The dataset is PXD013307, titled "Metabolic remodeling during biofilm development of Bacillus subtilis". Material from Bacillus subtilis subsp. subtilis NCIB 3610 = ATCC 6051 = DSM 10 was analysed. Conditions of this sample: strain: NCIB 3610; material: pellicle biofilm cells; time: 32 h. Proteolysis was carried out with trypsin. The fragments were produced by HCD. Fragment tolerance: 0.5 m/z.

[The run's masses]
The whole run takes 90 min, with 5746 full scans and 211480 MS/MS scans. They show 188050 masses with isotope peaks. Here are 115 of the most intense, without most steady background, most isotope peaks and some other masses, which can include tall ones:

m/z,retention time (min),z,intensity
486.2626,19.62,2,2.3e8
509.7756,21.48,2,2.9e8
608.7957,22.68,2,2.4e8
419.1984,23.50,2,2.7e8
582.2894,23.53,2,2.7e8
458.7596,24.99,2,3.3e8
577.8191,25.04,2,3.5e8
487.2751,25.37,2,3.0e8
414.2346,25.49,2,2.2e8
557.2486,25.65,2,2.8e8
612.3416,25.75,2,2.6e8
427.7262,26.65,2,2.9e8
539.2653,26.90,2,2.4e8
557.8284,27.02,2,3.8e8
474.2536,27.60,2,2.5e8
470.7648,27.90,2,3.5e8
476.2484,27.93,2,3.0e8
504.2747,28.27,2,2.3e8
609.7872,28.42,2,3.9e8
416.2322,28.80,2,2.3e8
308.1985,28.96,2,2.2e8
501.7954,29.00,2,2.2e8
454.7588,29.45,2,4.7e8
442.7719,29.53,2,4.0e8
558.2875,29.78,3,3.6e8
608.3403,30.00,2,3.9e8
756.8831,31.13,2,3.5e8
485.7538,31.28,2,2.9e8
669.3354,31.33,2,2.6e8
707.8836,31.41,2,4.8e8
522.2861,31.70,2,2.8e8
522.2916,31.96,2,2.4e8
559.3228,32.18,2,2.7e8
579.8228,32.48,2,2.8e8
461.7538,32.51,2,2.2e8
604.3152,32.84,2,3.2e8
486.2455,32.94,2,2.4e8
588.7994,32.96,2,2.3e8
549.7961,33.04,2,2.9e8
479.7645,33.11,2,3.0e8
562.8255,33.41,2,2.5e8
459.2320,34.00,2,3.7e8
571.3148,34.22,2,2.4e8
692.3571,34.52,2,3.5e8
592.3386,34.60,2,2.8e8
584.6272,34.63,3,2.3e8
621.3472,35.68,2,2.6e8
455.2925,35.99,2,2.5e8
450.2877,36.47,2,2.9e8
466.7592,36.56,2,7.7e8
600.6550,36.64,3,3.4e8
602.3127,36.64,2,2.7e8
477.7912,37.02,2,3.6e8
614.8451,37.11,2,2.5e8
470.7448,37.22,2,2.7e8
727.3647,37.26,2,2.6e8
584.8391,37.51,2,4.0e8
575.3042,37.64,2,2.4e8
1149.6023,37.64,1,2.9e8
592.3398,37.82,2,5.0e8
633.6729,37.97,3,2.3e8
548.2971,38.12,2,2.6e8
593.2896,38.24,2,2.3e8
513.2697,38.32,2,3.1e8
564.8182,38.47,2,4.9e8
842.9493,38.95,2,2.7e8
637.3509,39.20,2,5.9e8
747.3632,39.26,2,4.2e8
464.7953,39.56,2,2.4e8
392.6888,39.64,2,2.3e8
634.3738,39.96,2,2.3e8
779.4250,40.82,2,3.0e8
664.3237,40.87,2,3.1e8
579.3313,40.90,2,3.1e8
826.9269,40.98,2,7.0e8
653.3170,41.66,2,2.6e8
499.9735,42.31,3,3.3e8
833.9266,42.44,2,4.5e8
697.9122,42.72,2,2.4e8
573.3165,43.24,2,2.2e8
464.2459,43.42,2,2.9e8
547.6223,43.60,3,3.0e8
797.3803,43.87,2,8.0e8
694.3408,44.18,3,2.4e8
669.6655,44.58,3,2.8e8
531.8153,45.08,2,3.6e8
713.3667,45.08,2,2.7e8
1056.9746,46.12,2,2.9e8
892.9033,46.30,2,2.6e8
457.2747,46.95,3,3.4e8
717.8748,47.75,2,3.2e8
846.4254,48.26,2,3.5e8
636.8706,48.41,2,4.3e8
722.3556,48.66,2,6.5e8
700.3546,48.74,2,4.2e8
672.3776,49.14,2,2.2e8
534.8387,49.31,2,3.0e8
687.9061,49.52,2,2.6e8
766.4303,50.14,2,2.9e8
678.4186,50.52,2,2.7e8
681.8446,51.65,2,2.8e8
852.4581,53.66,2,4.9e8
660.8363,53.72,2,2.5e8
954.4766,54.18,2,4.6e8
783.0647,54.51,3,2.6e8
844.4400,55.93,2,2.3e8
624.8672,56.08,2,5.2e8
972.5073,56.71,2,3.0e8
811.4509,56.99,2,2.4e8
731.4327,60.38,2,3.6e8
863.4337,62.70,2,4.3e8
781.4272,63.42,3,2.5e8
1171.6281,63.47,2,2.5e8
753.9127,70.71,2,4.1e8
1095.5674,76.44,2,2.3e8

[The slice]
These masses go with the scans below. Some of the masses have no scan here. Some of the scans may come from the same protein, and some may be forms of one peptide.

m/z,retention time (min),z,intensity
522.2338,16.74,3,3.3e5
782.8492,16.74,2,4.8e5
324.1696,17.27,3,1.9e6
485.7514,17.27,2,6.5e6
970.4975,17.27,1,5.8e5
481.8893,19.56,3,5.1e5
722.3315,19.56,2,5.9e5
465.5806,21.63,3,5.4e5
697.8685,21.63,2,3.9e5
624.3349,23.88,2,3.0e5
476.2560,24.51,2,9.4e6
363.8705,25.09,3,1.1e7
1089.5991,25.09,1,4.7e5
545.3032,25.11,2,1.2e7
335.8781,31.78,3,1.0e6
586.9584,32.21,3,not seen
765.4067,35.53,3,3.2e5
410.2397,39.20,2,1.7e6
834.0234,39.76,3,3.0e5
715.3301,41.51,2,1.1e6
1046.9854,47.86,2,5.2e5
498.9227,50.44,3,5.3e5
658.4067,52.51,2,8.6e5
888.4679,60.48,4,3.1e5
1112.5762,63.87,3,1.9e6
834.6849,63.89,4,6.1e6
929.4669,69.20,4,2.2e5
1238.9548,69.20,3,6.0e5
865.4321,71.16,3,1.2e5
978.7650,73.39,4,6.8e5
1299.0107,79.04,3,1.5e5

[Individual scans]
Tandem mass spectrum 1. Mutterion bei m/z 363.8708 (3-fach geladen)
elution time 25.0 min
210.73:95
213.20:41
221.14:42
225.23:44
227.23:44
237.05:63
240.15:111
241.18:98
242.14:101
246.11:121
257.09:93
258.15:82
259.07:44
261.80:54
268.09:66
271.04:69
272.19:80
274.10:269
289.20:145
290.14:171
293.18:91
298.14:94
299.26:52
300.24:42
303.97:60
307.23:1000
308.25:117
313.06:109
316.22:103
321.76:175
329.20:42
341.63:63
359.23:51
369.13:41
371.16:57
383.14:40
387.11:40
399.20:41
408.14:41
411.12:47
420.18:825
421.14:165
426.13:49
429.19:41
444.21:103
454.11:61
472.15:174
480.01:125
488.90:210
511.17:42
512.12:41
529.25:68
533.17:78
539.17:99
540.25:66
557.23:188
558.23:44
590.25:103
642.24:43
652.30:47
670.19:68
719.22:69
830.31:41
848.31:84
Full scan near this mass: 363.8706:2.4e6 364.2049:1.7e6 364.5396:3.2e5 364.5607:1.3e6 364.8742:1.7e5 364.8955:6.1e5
Labelled peaks: y2 +C[+57.0215]K = 307.23; y3 +L = 420.18; y3(2+) = 210.73; y5 +GL = 590.25; y7 +EE = 848.31; y8(2+) +K = 488.90; b2 +LK = 242.14; b3 +E = 371.16; b5 +EG = 557.23; b8(2+) +LLC[+57.0215] = 472.15; y2-NH3 = 290.14; b6-H2O = 652.30; y3 M+1 = 421.14; b5 M+1 = 558.23
Suggested sequence: LKEEGLLC[+57.0215]K (confidence 99%)
Protein: Ornithine aminotransferase (rocD, P38021)

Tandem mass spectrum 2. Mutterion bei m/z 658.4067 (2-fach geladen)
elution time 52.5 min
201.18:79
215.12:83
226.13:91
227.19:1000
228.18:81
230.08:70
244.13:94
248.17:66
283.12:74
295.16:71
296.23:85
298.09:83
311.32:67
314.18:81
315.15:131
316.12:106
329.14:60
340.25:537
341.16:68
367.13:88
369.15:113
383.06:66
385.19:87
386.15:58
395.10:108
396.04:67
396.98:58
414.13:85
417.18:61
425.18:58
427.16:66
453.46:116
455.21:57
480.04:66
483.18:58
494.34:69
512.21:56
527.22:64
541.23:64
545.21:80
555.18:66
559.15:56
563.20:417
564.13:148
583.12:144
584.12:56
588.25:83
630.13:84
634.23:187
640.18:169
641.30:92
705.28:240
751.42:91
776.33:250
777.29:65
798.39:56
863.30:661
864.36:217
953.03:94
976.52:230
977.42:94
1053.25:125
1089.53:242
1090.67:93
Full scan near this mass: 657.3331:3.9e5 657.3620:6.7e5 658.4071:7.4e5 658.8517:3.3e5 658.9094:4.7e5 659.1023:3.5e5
Labelled peaks: y2 +TK = 248.17; y3 +F = 395.10; y5 +PA = 563.20; y6 +A = 634.23; y7 +A = 705.28; y8 +A = 776.33; y9 +S = 863.30; y10 +L = 976.52; y11 +L = 1089.53; b2 +LI = 227.19; b3 +L = 340.25; y2-H2O = 230.08; a4 = 425.18; a5 = 512.21; y5-H2O or y11(2+) = 545.21; y5 M+1 = 564.13; y8 M+1 = 777.29; y9 M+1 = 864.36; y10 M+1 = 977.42; y11 M+1 = 1090.67
Suggested sequence: LILLSAAAPAFTK (confidence 99%)
Protein: AB hydrolase superfamily protein YisY (yisY, O06734)

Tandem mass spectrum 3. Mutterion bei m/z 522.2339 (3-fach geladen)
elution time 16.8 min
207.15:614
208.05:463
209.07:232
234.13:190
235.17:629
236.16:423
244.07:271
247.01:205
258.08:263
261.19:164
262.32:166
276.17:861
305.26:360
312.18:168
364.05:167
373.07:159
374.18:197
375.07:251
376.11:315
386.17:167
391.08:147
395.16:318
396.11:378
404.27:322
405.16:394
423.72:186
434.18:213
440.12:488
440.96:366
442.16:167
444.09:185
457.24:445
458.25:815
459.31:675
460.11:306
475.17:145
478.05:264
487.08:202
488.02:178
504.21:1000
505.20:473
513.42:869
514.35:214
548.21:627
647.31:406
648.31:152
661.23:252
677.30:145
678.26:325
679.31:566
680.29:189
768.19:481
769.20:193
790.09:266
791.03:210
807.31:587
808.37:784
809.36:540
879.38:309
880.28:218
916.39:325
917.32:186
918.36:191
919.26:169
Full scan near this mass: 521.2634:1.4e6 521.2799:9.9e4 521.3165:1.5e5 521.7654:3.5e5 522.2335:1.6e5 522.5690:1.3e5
Labelled peaks: y2 +SK = 234.13; y3 +A = 305.26; y4 +E = 434.18; y5 +N = 548.21; y6 +V = 647.31; b4 = 475.17; b6 +AD = 661.23; b7 +E = 790.09; b7(2+) = 396.11; b8 +Q = 918.36; y6 M+1 = 648.31
Suggested sequence: SSYHADEQVNEASK (confidence 99%)
Protein: Lipoyl synthase (lipA, O32129)

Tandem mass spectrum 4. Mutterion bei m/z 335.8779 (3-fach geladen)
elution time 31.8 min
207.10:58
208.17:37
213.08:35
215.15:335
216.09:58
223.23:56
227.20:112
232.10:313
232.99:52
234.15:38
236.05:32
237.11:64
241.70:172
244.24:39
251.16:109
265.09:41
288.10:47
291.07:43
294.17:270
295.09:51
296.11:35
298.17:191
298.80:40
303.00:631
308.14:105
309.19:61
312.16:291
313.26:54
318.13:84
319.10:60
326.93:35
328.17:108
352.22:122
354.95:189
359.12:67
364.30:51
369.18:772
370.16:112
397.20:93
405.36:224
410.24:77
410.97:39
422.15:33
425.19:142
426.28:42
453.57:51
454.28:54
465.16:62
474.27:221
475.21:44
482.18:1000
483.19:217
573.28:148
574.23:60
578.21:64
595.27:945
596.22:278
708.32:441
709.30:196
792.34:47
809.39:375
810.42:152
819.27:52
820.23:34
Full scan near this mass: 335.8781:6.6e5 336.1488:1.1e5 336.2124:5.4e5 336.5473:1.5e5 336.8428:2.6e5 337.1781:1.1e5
Labelled peaks: y2 +GR = 232.10; y3 +H = 369.18; y4 +L = 482.18; y4(2+) = 241.70; y5 +I = 595.27; y6 +L = 708.32; y6(2+) = 354.95; y7 +T = 809.39; y7(2+) = 405.36; y8(3+) +P = 303.00; b3 or y5(2+) = 298.17; y3 M+1 = 370.16; y4 M+1 = 483.19; y5 M+1 = 596.22; y6 M+1 = 709.30; y7 M+1 = 810.42
Suggested sequence: VPTLILHGR (confidence 99%)
Protein: AB hydrolase superfamily protein YisY (yisY, O06734)

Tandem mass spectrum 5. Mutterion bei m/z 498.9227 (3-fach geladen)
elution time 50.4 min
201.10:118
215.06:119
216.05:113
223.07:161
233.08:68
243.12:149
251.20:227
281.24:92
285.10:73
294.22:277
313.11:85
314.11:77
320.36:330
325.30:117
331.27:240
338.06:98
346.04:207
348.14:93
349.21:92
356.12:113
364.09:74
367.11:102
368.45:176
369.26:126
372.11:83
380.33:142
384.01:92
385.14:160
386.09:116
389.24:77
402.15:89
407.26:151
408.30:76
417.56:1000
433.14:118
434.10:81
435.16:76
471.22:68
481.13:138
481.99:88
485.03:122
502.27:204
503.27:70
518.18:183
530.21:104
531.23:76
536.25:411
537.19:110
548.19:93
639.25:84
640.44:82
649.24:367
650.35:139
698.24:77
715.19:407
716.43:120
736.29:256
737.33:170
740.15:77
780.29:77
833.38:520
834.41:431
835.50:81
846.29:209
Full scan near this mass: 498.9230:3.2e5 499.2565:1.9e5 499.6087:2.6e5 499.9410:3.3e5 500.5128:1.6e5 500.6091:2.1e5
Labelled peaks: y2 +FK = 294.22; y3 +L = 407.26; y4 +E = 536.25; y5 +I = 649.24; y5(2+) = 325.30; y6 +M = 780.29; b3 +KQD = 372.11; b4(2+) +I = 243.12; b6 +DD = 715.19; b7 +M = 846.29; y3-H2O = 389.24; b6-NH3 = 698.24; b8-H2O(2+) = 471.22; y4 M+1 = 537.19; y5 M+1 = 650.35
Suggested sequence: KQDIDDMIELFK (confidence 99%)
Protein: AB hydrolase superfamily protein YisY (yisY, O06734)

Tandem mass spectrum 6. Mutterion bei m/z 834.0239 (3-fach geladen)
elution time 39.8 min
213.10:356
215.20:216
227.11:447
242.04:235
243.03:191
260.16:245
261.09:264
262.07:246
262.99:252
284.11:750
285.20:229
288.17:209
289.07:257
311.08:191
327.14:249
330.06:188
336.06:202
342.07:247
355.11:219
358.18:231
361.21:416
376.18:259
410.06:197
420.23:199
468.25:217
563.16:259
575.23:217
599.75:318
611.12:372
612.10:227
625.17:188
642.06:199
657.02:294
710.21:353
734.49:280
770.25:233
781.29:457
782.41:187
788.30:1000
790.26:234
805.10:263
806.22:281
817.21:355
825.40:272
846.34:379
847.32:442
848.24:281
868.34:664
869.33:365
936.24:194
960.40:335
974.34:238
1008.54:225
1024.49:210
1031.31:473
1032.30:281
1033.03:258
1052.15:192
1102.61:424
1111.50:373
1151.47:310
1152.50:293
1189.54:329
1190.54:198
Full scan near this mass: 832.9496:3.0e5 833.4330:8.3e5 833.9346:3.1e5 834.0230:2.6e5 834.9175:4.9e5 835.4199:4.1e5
Labelled peaks: y5 = 611.12; y6 +V = 710.21; y7 +A = 781.29; y8 +S = 868.34; y9 +Y = 1031.31; y10 +A = 1102.61; y11 +S = 1189.54; b2 +DP = 213.10; b3 +E = 342.07; b6 +GNE = 642.06; b7 +Y = 805.10; b8 +M = 936.24; b14(2+) = 817.21; b6-NH3 = 625.17; y7 M+1 = 782.41; y8 M+1 = 869.33; y9 M+1 = 1032.30; y11 M+1 = 1190.54
Suggested sequence: DPEGNEYMDM[+15.9949]LSAYSAVNQGHR (confidence 75%); else DPEGNEYM[+15.9949]DMLSAYSAVNQGHR (confidence 25%)
Protein: Ornithine aminotransferase (rocD, P38021)

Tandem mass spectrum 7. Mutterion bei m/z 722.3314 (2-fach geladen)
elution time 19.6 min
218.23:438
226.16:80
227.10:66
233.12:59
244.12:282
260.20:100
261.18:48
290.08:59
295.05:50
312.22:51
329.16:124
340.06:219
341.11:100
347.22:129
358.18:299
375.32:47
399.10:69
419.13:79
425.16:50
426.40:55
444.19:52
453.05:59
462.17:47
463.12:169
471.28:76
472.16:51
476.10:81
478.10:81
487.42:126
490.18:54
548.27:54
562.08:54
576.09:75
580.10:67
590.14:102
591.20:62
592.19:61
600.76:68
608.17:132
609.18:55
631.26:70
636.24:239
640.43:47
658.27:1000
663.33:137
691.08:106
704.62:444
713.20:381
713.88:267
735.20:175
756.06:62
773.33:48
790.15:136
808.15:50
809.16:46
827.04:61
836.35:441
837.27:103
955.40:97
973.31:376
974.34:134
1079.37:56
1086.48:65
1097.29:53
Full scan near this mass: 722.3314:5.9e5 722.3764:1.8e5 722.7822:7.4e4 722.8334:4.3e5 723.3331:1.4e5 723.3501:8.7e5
Labelled peaks: y2 +AK = 218.23; y3 +E = 347.22; y4 +E = 476.10; y5 +C[+57.0215] = 636.24; y6 +V = 735.20; y7 +T = 836.35; y8 +H = 973.31; y8(2+) = 487.42; y9 +L = 1086.48; y10(2+) +N = 600.76; y11(2+) +N = 658.27; b2 +EN = 244.12; b3 +N = 358.18; b4 +L = 471.28; b5 +H = 608.17; b9 = 1097.29; y3-H2O = 329.16; y8-H2O = 955.40; b2-H2O = 226.16; b3-H2O = 340.06; b4-H2O = 453.05; b5-H2O = 590.14; b9-H2O = 1079.37; precursor-H2O(2+) = 713.20; b5 M+1 = 609.18; y7 M+1 = 837.27; y8 M+1 = 974.34
Suggested sequence: ENNLHTVC[+57.0215]EEAK (confidence 99%)
Protein: Lipoyl synthase (lipA, O32129)

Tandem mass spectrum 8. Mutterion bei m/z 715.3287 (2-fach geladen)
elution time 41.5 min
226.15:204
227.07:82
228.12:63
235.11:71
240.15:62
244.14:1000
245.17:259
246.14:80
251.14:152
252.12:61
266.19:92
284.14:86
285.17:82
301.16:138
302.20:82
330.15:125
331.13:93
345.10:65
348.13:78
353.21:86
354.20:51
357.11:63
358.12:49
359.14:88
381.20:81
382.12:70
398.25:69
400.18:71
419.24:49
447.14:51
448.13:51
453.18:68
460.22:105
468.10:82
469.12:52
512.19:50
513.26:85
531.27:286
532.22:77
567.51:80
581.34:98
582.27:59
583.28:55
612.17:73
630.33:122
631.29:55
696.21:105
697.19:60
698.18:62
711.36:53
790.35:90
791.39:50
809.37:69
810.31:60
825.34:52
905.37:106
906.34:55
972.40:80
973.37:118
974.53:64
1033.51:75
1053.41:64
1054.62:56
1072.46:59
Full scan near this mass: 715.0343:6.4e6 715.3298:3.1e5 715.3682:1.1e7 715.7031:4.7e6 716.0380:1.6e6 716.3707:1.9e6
Labelled peaks: y2 +PK = 244.14; y2-H2O = 226.15; a2 = 251.14
Suggested sequence: MFEYQMNELPK (confidence 90%)
Protein: AB hydrolase superfamily protein YisY (yisY, O06734)

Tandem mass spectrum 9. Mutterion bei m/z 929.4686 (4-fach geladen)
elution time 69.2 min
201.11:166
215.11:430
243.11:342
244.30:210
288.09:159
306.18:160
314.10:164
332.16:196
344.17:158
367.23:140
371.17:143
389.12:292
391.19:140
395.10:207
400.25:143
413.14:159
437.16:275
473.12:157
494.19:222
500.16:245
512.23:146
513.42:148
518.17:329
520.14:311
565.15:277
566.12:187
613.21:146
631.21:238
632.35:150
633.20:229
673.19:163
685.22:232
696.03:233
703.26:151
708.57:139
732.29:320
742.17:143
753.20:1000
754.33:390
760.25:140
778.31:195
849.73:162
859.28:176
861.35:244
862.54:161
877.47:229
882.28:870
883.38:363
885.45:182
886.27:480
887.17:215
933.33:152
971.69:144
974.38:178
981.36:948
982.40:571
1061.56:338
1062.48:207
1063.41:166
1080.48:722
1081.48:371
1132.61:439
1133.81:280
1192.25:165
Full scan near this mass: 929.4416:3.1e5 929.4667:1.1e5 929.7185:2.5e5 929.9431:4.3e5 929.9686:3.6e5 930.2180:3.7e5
Labelled peaks: y3 +DEK = 391.19; y4 +E = 520.14; y5 +L = 633.20; y6 +V = 732.29; y7 +E = 861.35; y8 +L = 974.38; y9 +S = 1061.56; y10 +A = 1132.61; b2 +EI = 243.11; b4 +LG = 413.14; b5 +V = 512.23; b18(2+) = 886.27; b24(2+) = 1192.25; b4-H2O = 395.10; b5-H2O = 494.19; b18-H2O(2+) = 877.47; a2 = 215.11; y7 M+1 = 862.54; y9 M+1 = 1062.48; y10 M+1 = 1133.81
Suggested sequence: EILGVFNPGSHGSTFGGNPLAC[+57.0215]AVSIASLEVLEDEK (confidence 90%)
Protein: Ornithine aminotransferase (rocD, P38021)

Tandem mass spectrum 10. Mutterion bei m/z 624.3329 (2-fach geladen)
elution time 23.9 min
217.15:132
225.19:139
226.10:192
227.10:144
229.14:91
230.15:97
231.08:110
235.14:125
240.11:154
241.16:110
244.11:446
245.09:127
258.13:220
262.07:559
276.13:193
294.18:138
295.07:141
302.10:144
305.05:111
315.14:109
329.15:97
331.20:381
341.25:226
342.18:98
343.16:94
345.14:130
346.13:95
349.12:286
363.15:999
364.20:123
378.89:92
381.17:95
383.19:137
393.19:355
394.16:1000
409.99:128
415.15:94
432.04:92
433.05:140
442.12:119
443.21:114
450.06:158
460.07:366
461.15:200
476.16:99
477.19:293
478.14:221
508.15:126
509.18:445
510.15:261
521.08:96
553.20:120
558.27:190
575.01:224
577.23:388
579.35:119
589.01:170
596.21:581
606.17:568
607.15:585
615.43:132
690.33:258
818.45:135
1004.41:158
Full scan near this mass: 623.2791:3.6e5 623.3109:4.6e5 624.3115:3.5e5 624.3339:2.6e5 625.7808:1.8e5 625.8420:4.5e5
Labelled peaks: y2 +SR = 262.07; y3 +T = 363.15; y4 +L = 476.16; y5 +T = 577.23; y6 +I = 690.33; y7 +K = 818.45; y9 +AD = 1004.41; b2 +DQ = 244.11; b3 +A = 315.14; b5 +DK = 558.27; y3-H2O = 345.14; b2-H2O = 226.10; precursor-H2O(2+) = 615.43; y3 M+1 = 364.20
Suggested sequence: DQADKITLTSR (confidence 99%)
Protein: Ornithine aminotransferase (rocD, P38021)

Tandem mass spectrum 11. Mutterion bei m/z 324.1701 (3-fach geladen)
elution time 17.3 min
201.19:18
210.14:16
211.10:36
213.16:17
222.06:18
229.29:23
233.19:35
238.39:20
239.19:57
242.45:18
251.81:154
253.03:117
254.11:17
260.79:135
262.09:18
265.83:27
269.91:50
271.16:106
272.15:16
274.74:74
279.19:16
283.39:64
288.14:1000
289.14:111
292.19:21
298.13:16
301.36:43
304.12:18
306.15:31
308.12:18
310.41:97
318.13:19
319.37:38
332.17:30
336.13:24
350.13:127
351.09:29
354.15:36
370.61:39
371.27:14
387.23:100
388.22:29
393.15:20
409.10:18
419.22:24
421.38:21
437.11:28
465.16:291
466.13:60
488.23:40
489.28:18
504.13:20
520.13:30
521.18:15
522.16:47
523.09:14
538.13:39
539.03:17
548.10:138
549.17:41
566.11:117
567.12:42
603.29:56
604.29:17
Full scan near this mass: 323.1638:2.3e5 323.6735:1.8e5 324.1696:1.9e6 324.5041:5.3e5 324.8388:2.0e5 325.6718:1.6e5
Labelled peaks: y2 +IR = 288.14; y3 +V = 387.23; y4 +T = 488.23; y5 +D = 603.29; y2-NH3 = 271.16; b3-H2O = 350.13; b4-H2O = 465.16; b5-H2O = 566.11; b3-H2O M+1 = 351.09; y3 M+1 = 388.22; b4-H2O M+1 = 466.13; b5-H2O M+1 = 567.12; y5 M+1 = 604.29
Suggested sequence: ETHDTVIR (confidence 99%)
Protein: Ornithine aminotransferase (rocD, P38021)

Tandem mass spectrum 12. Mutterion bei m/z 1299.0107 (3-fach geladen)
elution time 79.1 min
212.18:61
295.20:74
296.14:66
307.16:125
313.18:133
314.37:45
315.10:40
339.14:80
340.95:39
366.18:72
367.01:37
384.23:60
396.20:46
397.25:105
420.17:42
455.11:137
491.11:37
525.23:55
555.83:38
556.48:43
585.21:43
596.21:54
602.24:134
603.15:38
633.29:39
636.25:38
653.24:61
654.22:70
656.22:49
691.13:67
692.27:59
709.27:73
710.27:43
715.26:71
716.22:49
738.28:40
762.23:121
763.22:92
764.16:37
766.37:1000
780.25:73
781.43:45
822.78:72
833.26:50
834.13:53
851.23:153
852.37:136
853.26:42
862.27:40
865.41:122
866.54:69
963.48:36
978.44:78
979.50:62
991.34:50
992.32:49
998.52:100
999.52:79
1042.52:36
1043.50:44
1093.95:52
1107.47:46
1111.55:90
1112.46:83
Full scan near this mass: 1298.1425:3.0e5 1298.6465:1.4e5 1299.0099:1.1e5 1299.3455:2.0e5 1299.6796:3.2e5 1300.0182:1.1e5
Labelled peaks: y2 +C[+57.0215]K = 307.16; y3 +I = 420.17; y4 +A = 491.11; y6 +AA = 633.29; y14(2+) = 766.37; b4 = 397.25; b7 +PNT = 709.27; b8 +A = 780.25; b9 +A = 851.23; b10 +F = 998.52; b11 +L = 1111.55; y7 or b8-H2O = 762.23; b7 M+1 = 710.27; b8 M+1 = 781.43; b10 M+1 = 999.52
Suggested sequence: [-17.0265]-QAITPNTAAFLFEPIQGEAGIVIPPEGFLQEAAAIC[+57.0215]K (confidence 90%)
Protein: Ornithine aminotransferase (rocD, P38021)

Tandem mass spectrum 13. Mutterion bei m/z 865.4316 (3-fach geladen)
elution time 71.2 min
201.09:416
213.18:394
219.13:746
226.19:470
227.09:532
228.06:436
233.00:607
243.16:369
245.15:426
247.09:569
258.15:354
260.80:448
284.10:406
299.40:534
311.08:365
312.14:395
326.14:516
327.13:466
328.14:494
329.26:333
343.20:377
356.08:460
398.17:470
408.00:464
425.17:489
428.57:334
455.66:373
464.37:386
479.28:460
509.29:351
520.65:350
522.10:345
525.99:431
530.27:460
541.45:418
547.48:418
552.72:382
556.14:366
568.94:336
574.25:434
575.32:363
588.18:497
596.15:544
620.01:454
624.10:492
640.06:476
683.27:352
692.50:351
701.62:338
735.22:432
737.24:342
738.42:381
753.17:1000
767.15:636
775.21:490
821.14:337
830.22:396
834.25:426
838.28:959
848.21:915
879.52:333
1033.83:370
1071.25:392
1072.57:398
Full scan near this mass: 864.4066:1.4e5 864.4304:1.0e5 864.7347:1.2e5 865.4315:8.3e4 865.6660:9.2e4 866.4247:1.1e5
Labelled peaks: no assignments
Suggested sequence: none found

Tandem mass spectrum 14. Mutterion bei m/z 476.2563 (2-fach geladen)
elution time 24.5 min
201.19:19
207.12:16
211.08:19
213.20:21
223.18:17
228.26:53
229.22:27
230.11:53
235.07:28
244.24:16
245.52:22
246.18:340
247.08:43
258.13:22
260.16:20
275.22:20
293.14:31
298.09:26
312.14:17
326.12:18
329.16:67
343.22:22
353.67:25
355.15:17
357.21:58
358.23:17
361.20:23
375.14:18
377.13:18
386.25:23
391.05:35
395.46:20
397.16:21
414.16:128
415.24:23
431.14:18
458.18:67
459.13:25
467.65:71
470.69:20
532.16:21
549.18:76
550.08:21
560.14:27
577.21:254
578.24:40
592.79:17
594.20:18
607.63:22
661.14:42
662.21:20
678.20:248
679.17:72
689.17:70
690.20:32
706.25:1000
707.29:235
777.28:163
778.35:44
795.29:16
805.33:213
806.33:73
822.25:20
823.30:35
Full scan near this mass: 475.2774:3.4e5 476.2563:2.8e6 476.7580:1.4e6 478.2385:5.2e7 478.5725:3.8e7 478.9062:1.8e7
Labelled peaks: y2 +VK = 246.18; b2 +RW = 343.22; b3 +A = 414.16; b4 +Y = 577.21; b5 +E = 706.25; b6 +V = 805.33; y3-H2O = 357.21; b3-NH3 = 397.16; b4-NH3 = 560.14; b5-NH3 = 689.17; a3 = 386.25; a5 = 678.20; y6-H2O or a6 = 777.28; b3 M+1 = 415.24; b4 M+1 = 578.24; b5-NH3 M+1 = 690.20; b5 M+1 = 707.29; b6 M+1 = 806.33
Suggested sequence: RWAYEVK (confidence 99%)
Protein: Ornithine aminotransferase (rocD, P38021)

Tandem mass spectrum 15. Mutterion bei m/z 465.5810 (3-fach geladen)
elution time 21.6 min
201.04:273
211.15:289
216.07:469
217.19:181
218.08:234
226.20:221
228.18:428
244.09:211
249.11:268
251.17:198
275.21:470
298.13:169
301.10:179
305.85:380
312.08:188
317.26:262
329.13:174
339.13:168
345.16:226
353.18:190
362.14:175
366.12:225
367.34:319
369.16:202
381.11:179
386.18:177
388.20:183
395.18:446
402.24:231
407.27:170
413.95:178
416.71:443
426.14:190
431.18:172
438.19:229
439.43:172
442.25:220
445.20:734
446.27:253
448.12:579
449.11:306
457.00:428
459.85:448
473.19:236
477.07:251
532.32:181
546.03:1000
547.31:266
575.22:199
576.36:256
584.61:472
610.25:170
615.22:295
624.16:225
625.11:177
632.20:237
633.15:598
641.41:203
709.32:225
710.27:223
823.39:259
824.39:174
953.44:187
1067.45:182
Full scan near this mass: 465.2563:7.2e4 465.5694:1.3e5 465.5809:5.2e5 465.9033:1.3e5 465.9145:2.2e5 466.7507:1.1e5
Labelled peaks: y2 +KK = 275.21; y3 +L = 388.20; y4 +G = 445.20; y5 +T = 546.03; y6 +Y = 709.32; y7 +N = 823.39; y8(2+) +E = 477.07; y10(2+) +TN = 584.61; y11(2+) +N = 641.41; b2 +LN = 228.18; b3 +T = 329.13; b4-NH3 = 426.14; a3 = 301.10; precursor-H2O(3+) = 459.85; y4 M+1 = 446.27; y7 M+1 = 824.39
Suggested sequence: LNTNENYTGLKK (confidence 99%)
Protein: Lipoyl synthase (lipA, O32129)

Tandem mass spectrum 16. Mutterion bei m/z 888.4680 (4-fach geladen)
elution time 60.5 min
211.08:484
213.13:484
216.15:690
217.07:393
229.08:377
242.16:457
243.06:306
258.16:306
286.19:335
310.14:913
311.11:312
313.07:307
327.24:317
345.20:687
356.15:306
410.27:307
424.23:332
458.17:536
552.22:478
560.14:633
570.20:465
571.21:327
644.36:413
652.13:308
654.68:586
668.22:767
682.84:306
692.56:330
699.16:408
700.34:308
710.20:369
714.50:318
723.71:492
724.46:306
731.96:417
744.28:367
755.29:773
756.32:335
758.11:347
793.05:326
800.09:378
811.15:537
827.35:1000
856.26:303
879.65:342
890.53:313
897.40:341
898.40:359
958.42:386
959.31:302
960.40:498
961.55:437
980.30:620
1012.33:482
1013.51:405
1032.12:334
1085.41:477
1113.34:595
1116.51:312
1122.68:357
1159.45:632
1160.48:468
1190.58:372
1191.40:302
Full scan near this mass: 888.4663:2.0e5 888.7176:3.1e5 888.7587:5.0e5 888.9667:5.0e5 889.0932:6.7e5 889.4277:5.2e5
Labelled peaks: y5 = 560.14; y7 +AL = 744.28; y9 +SE = 960.40; b2 +SK = 216.15; b3 +E = 345.20; b19(2+) = 1085.41; b4 or b8(2+) = 458.17
Suggested sequence: SKEIIDQTSHYGANNYHPLPIVISEALGAWVK (confidence 90%)
Protein: Ornithine aminotransferase (rocD, P38021)

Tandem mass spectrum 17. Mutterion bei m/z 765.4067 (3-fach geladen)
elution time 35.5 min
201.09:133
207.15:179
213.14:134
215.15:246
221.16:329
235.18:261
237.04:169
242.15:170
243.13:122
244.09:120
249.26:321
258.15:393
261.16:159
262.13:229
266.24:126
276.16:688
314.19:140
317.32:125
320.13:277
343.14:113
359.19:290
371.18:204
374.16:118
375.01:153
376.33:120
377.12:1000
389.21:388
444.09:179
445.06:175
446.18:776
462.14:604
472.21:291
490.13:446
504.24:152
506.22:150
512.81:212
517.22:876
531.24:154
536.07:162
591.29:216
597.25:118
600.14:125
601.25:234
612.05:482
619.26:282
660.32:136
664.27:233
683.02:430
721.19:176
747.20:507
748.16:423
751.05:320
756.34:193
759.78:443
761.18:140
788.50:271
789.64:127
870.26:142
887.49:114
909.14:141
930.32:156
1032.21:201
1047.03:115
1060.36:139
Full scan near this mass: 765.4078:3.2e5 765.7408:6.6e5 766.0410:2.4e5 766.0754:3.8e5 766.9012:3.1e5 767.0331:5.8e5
Labelled peaks: y4 = 531.24; y4(2+) = 266.24; y5 +E = 660.32; y7 +NI = 887.49; y11(2+) = 683.02; y15(3+) = 612.05; b2 +TL = 215.15; b8 = 930.32; y2-NH3 = 314.19; precursor-H2O(3+) = 759.78
Suggested sequence: TLMDTRPDILNHNIETVRR (confidence 99%)
Protein: Lipoyl synthase (lipA, O32129)

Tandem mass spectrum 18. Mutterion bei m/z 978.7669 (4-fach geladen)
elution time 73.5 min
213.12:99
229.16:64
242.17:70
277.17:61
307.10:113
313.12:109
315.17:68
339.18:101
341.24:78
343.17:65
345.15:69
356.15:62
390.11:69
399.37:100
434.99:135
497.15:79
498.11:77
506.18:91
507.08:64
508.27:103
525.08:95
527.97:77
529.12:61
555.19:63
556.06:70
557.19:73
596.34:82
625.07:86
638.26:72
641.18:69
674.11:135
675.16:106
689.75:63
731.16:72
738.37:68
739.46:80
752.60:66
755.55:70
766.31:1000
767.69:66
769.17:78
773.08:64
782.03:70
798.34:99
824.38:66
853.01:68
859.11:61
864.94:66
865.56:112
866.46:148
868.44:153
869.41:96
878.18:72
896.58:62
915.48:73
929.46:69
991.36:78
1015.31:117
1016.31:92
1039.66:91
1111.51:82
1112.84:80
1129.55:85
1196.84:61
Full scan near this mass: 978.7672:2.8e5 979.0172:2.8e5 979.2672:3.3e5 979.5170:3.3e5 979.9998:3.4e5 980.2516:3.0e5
Labelled peaks: y2 +C[+57.0215]K = 307.10; y14(2+) = 766.31; b3 +QAI = 313.12; b8(2+) = 399.37; b9 +A = 868.44; b10(2+) +F = 508.27; b11-NH3 = 1111.51; b9 M+1 = 869.41
Suggested sequence: QAITPNTAAFLFEPIQGEAGIVIPPEGFLQEAAAIC[+57.0215]K (confidence 35%)
Protein: Ornithine aminotransferase (rocD, P38021), if the peptide is right

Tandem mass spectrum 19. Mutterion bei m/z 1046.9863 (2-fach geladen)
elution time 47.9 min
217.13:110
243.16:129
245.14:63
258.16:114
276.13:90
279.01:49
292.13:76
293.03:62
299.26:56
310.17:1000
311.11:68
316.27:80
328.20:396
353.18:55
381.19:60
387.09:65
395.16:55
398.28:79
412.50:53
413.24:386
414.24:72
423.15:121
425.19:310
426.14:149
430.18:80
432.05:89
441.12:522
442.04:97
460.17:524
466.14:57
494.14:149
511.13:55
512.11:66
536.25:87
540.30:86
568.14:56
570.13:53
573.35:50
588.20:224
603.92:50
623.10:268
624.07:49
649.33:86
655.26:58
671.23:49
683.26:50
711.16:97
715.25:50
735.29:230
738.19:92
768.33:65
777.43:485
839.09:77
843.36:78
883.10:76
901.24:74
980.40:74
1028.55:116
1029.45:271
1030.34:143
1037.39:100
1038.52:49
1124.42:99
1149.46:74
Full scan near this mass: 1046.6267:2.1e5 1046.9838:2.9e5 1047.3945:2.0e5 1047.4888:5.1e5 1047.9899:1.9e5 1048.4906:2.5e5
Labelled peaks: y2 +EK = 276.13; y4 +YE = 568.14; y5 +F = 715.25; y7 +GA = 843.36; y8 +H = 980.40; y9 +G = 1037.39; y10 +S = 1124.42; y12(2+) +AN = 655.26; y14(2+) +PF = 777.43; b3 +[-17.0265]-QSE = 328.20; b4 +L = 441.12; b5 +V = 540.30; y2-H2O = 258.16; y3-H2O = 387.09; b3-H2O = 310.17; b4-H2O = 423.15; a5 = 512.11; b4 M+1 = 442.04
Suggested sequence: [-17.0265]-QSELVPFANSGHGAFYEEK (confidence 99%)
Protein: AB hydrolase superfamily protein YisY (yisY, O06734)

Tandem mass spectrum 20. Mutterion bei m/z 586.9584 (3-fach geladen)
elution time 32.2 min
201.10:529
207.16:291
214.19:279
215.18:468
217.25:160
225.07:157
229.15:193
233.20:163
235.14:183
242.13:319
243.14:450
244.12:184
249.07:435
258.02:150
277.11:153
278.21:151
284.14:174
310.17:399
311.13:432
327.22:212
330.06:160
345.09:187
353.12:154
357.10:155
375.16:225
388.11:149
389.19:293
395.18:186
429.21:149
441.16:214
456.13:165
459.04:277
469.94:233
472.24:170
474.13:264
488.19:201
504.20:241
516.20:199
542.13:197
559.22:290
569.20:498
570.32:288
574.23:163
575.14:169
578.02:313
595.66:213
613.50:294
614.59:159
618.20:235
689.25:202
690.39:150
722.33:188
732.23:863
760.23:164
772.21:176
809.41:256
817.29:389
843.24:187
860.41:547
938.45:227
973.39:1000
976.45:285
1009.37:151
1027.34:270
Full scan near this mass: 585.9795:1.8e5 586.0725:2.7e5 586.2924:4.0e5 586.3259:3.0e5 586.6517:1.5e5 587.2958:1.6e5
Labelled peaks: y8 = 1027.34; b2 +TM[+15.9949] = 249.07; b6(2+) = 310.17; b7 +L = 732.23; a5 or y13(3+) = 504.20
Suggested sequence: TM[+15.9949]LAVSLSSEEEYKR (confidence 60%)
Protein: Ornithine aminotransferase (rocD, P38021), if the peptide is right

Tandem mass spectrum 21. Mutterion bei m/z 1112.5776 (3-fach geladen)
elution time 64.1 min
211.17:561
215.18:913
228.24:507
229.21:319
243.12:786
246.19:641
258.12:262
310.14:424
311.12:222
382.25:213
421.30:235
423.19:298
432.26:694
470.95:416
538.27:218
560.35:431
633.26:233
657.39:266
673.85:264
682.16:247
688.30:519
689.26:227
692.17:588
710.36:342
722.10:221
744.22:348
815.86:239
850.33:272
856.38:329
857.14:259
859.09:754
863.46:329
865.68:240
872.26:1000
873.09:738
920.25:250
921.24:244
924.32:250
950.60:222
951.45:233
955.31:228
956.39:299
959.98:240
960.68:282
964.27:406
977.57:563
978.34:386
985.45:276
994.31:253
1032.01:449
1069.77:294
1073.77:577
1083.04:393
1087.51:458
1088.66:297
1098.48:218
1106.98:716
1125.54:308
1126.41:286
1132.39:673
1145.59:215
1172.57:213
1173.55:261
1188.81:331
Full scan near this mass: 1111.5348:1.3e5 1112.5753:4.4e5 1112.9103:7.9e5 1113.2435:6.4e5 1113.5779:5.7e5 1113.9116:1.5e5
Labelled peaks: y2 +VK = 246.19; y3 +W = 432.26; y5 +GA = 560.35; y11 = 1172.57; y16(2+) = 865.68; y21(2+) = 1125.54; y27(3+) = 994.31; y28(3+) +I = 1032.01; y29(3+) +I = 1069.77; b2 +EI = 243.12; b8 = 924.32; b9 +Y = 1087.51; b15(2+) = 872.26; b17(2+) +PL = 977.57; b20(2+) +PIV = 1132.39; b21(2+) +I = 1188.81; y2-H2O = 228.24; a2 = 215.18; b19(3+) or b13(2+) = 722.10; y10 or b19-H2O(2+) = 1073.77; b9 M+1 = 1088.66
Suggested sequence: EIIDQTSHYGANNYHPLPIVISEALGAWVK (confidence 99%)
Protein: Ornithine aminotransferase (rocD, P38021)

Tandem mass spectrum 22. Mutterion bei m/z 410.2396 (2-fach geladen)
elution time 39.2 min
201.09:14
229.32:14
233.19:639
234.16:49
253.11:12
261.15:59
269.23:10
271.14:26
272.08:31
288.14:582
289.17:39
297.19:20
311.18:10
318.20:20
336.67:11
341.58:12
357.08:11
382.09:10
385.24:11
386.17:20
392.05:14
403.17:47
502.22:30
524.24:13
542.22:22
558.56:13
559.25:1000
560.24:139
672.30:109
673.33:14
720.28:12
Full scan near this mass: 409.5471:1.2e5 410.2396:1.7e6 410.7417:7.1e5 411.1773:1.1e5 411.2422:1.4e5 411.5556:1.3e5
Labelled peaks: y2 +LR = 288.14; y3 +D = 403.17; y4 +V = 502.22; y5 +G = 559.25; y6 +I = 672.30; b2 +FI = 261.15; b3 +G = 318.20; y3-NH3 = 386.17; y5-NH3 = 542.22; a2 = 233.19; y5 M+1 = 560.24; y6 M+1 = 673.33
Suggested sequence: FIGVDLR (confidence 90%)
Protein: AB hydrolase superfamily protein YisY (yisY, O06734)

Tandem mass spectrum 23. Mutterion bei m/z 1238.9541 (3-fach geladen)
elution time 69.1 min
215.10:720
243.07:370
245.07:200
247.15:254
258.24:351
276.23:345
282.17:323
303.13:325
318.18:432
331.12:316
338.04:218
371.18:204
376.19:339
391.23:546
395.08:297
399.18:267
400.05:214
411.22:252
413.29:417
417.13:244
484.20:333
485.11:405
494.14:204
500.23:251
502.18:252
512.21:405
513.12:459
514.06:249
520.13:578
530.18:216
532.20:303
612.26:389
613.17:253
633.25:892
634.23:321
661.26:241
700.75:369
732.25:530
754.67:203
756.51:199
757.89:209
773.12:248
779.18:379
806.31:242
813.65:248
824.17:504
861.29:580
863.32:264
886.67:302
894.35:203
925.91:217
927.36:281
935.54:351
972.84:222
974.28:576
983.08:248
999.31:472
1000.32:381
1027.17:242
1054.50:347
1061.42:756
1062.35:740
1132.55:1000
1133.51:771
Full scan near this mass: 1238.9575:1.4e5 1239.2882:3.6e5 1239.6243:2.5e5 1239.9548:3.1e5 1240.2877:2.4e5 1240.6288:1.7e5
Same neutral mass as scan 9, at another charge and at about the same time. Recurring here: that scan's y3, y4, y5, y6, y7, y8, y9 and y10.
Labelled peaks: y3 +DEK = 391.23; y4 +E = 520.13; y5 +L = 633.25; y6 +V = 732.25; y7 +E = 861.29; y8 +L = 974.28; y9 +S = 1061.42; y10 +A = 1132.55; y18(2+) = 972.84; b2 +EI = 243.07; b4 +LG = 413.29; b5 +V = 512.21; b9 = 927.36; b18(2+) = 886.67; b21(2+) +PLA = 1027.17; y4-H2O = 502.18; b3-H2O = 338.04; b4-H2O = 395.08; b5-H2O = 494.14; b19-H2O(2+) = 925.91; a2 = 215.10; y5 M+1 = 634.23; y10 M+1 = 1133.51
Suggested sequence: EILGVFNPGSHGSTFGGNPLAC[+57.0215]AVSIASLEVLEDEK (confidence 90%)
Protein: Ornithine aminotransferase (rocD, P38021)

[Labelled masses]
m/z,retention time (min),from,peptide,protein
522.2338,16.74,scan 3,SSYHADEQVNEASK,lipA
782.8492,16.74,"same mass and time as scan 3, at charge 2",SSYHADEQVNEASK,lipA
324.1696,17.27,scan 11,ETHDTVIR,rocD
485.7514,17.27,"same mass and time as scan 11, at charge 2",ETHDTVIR,rocD
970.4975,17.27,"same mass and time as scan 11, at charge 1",ETHDTVIR,rocD
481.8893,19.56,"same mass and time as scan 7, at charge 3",ENNLHTVC[+57.0215]EEAK,lipA
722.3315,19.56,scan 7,ENNLHTVC[+57.0215]EEAK,lipA
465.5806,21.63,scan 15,LNTNENYTGLKK,lipA
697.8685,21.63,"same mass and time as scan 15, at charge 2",LNTNENYTGLKK,lipA
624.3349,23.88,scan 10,DQADKITLTSR,rocD
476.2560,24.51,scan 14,RWAYEVK,rocD
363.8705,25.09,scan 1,LKEEGLLC[+57.0215]K,rocD
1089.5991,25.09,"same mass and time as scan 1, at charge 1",LKEEGLLC[+57.0215]K,rocD
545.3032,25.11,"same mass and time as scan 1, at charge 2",LKEEGLLC[+57.0215]K,rocD
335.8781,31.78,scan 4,VPTLILHGR,yisY
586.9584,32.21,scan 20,TM[+15.9949]LAVSLSSEEEYKR (uncertain),"rocD, if the peptide is right"
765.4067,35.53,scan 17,TLMDTRPDILNHNIETVRR,lipA
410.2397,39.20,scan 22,FIGVDLR,yisY
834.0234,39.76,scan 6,DPEGNEYMDM[+15.9949]LSAYSAVNQGHR (site uncertain),rocD
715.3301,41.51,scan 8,MFEYQMNELPK,yisY
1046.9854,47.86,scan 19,[-17.0265]-QSELVPFANSGHGAFYEEK,yisY
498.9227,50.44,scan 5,KQDIDDMIELFK,yisY
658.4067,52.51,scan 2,LILLSAAAPAFTK,yisY
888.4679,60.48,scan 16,SKEIIDQTSHYGANNYHPLPIVISEALGAWVK,rocD
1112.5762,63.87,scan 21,EIIDQTSHYGANNYHPLPIVISEALGAWVK,rocD
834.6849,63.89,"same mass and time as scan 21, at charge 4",EIIDQTSHYGANNYHPLPIVISEALGAWVK,rocD
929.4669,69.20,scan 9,EILGVFNPGSHGSTFGGNPLAC[+57.0215]AVSIASLEVLEDEK,rocD
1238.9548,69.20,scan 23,EILGVFNPGSHGSTFGGNPLAC[+57.0215]AVSIASLEVLEDEK,rocD
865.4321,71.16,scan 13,not assigned,-
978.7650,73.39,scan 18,QAITPNTAAFLFEPIQGEAGIVIPPEGFLQEAAAIC[+57.0215]K (only a guess),"rocD, if the peptide is right"
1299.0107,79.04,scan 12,[-17.0265]-QAITPNTAAFLFEPIQGEAGIVIPPEGFLQEAAAIC[+57.0215]K,rocD

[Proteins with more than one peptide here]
- Scans 1, 6, 9, 10, 11, 12, 14, 16, 21 and 23: 9 peptides of Ornithine aminotransferase (rocD, P38021). These scans cover residues 7-60, 70-80, 122-128, 184-220, 275-310 and 359-375 of its 401 residues. Scans 18 and 20 may belong here too.
- Scans 2, 4, 5, 8, 19 and 22: 6 peptides of AB hydrolase superfamily protein YisY (yisY, O06734). These scans cover residues 36-46, 51-57, 117-129, 139-150, 210-218 and 237-255 of its 268 residues.
- Scans 3, 7, 15 and 17: 4 peptides of Lipoyl synthase (lipA, O32129). These scans cover residues 18-29, 33-44, 154-172 and 279-292 of its 298 residues.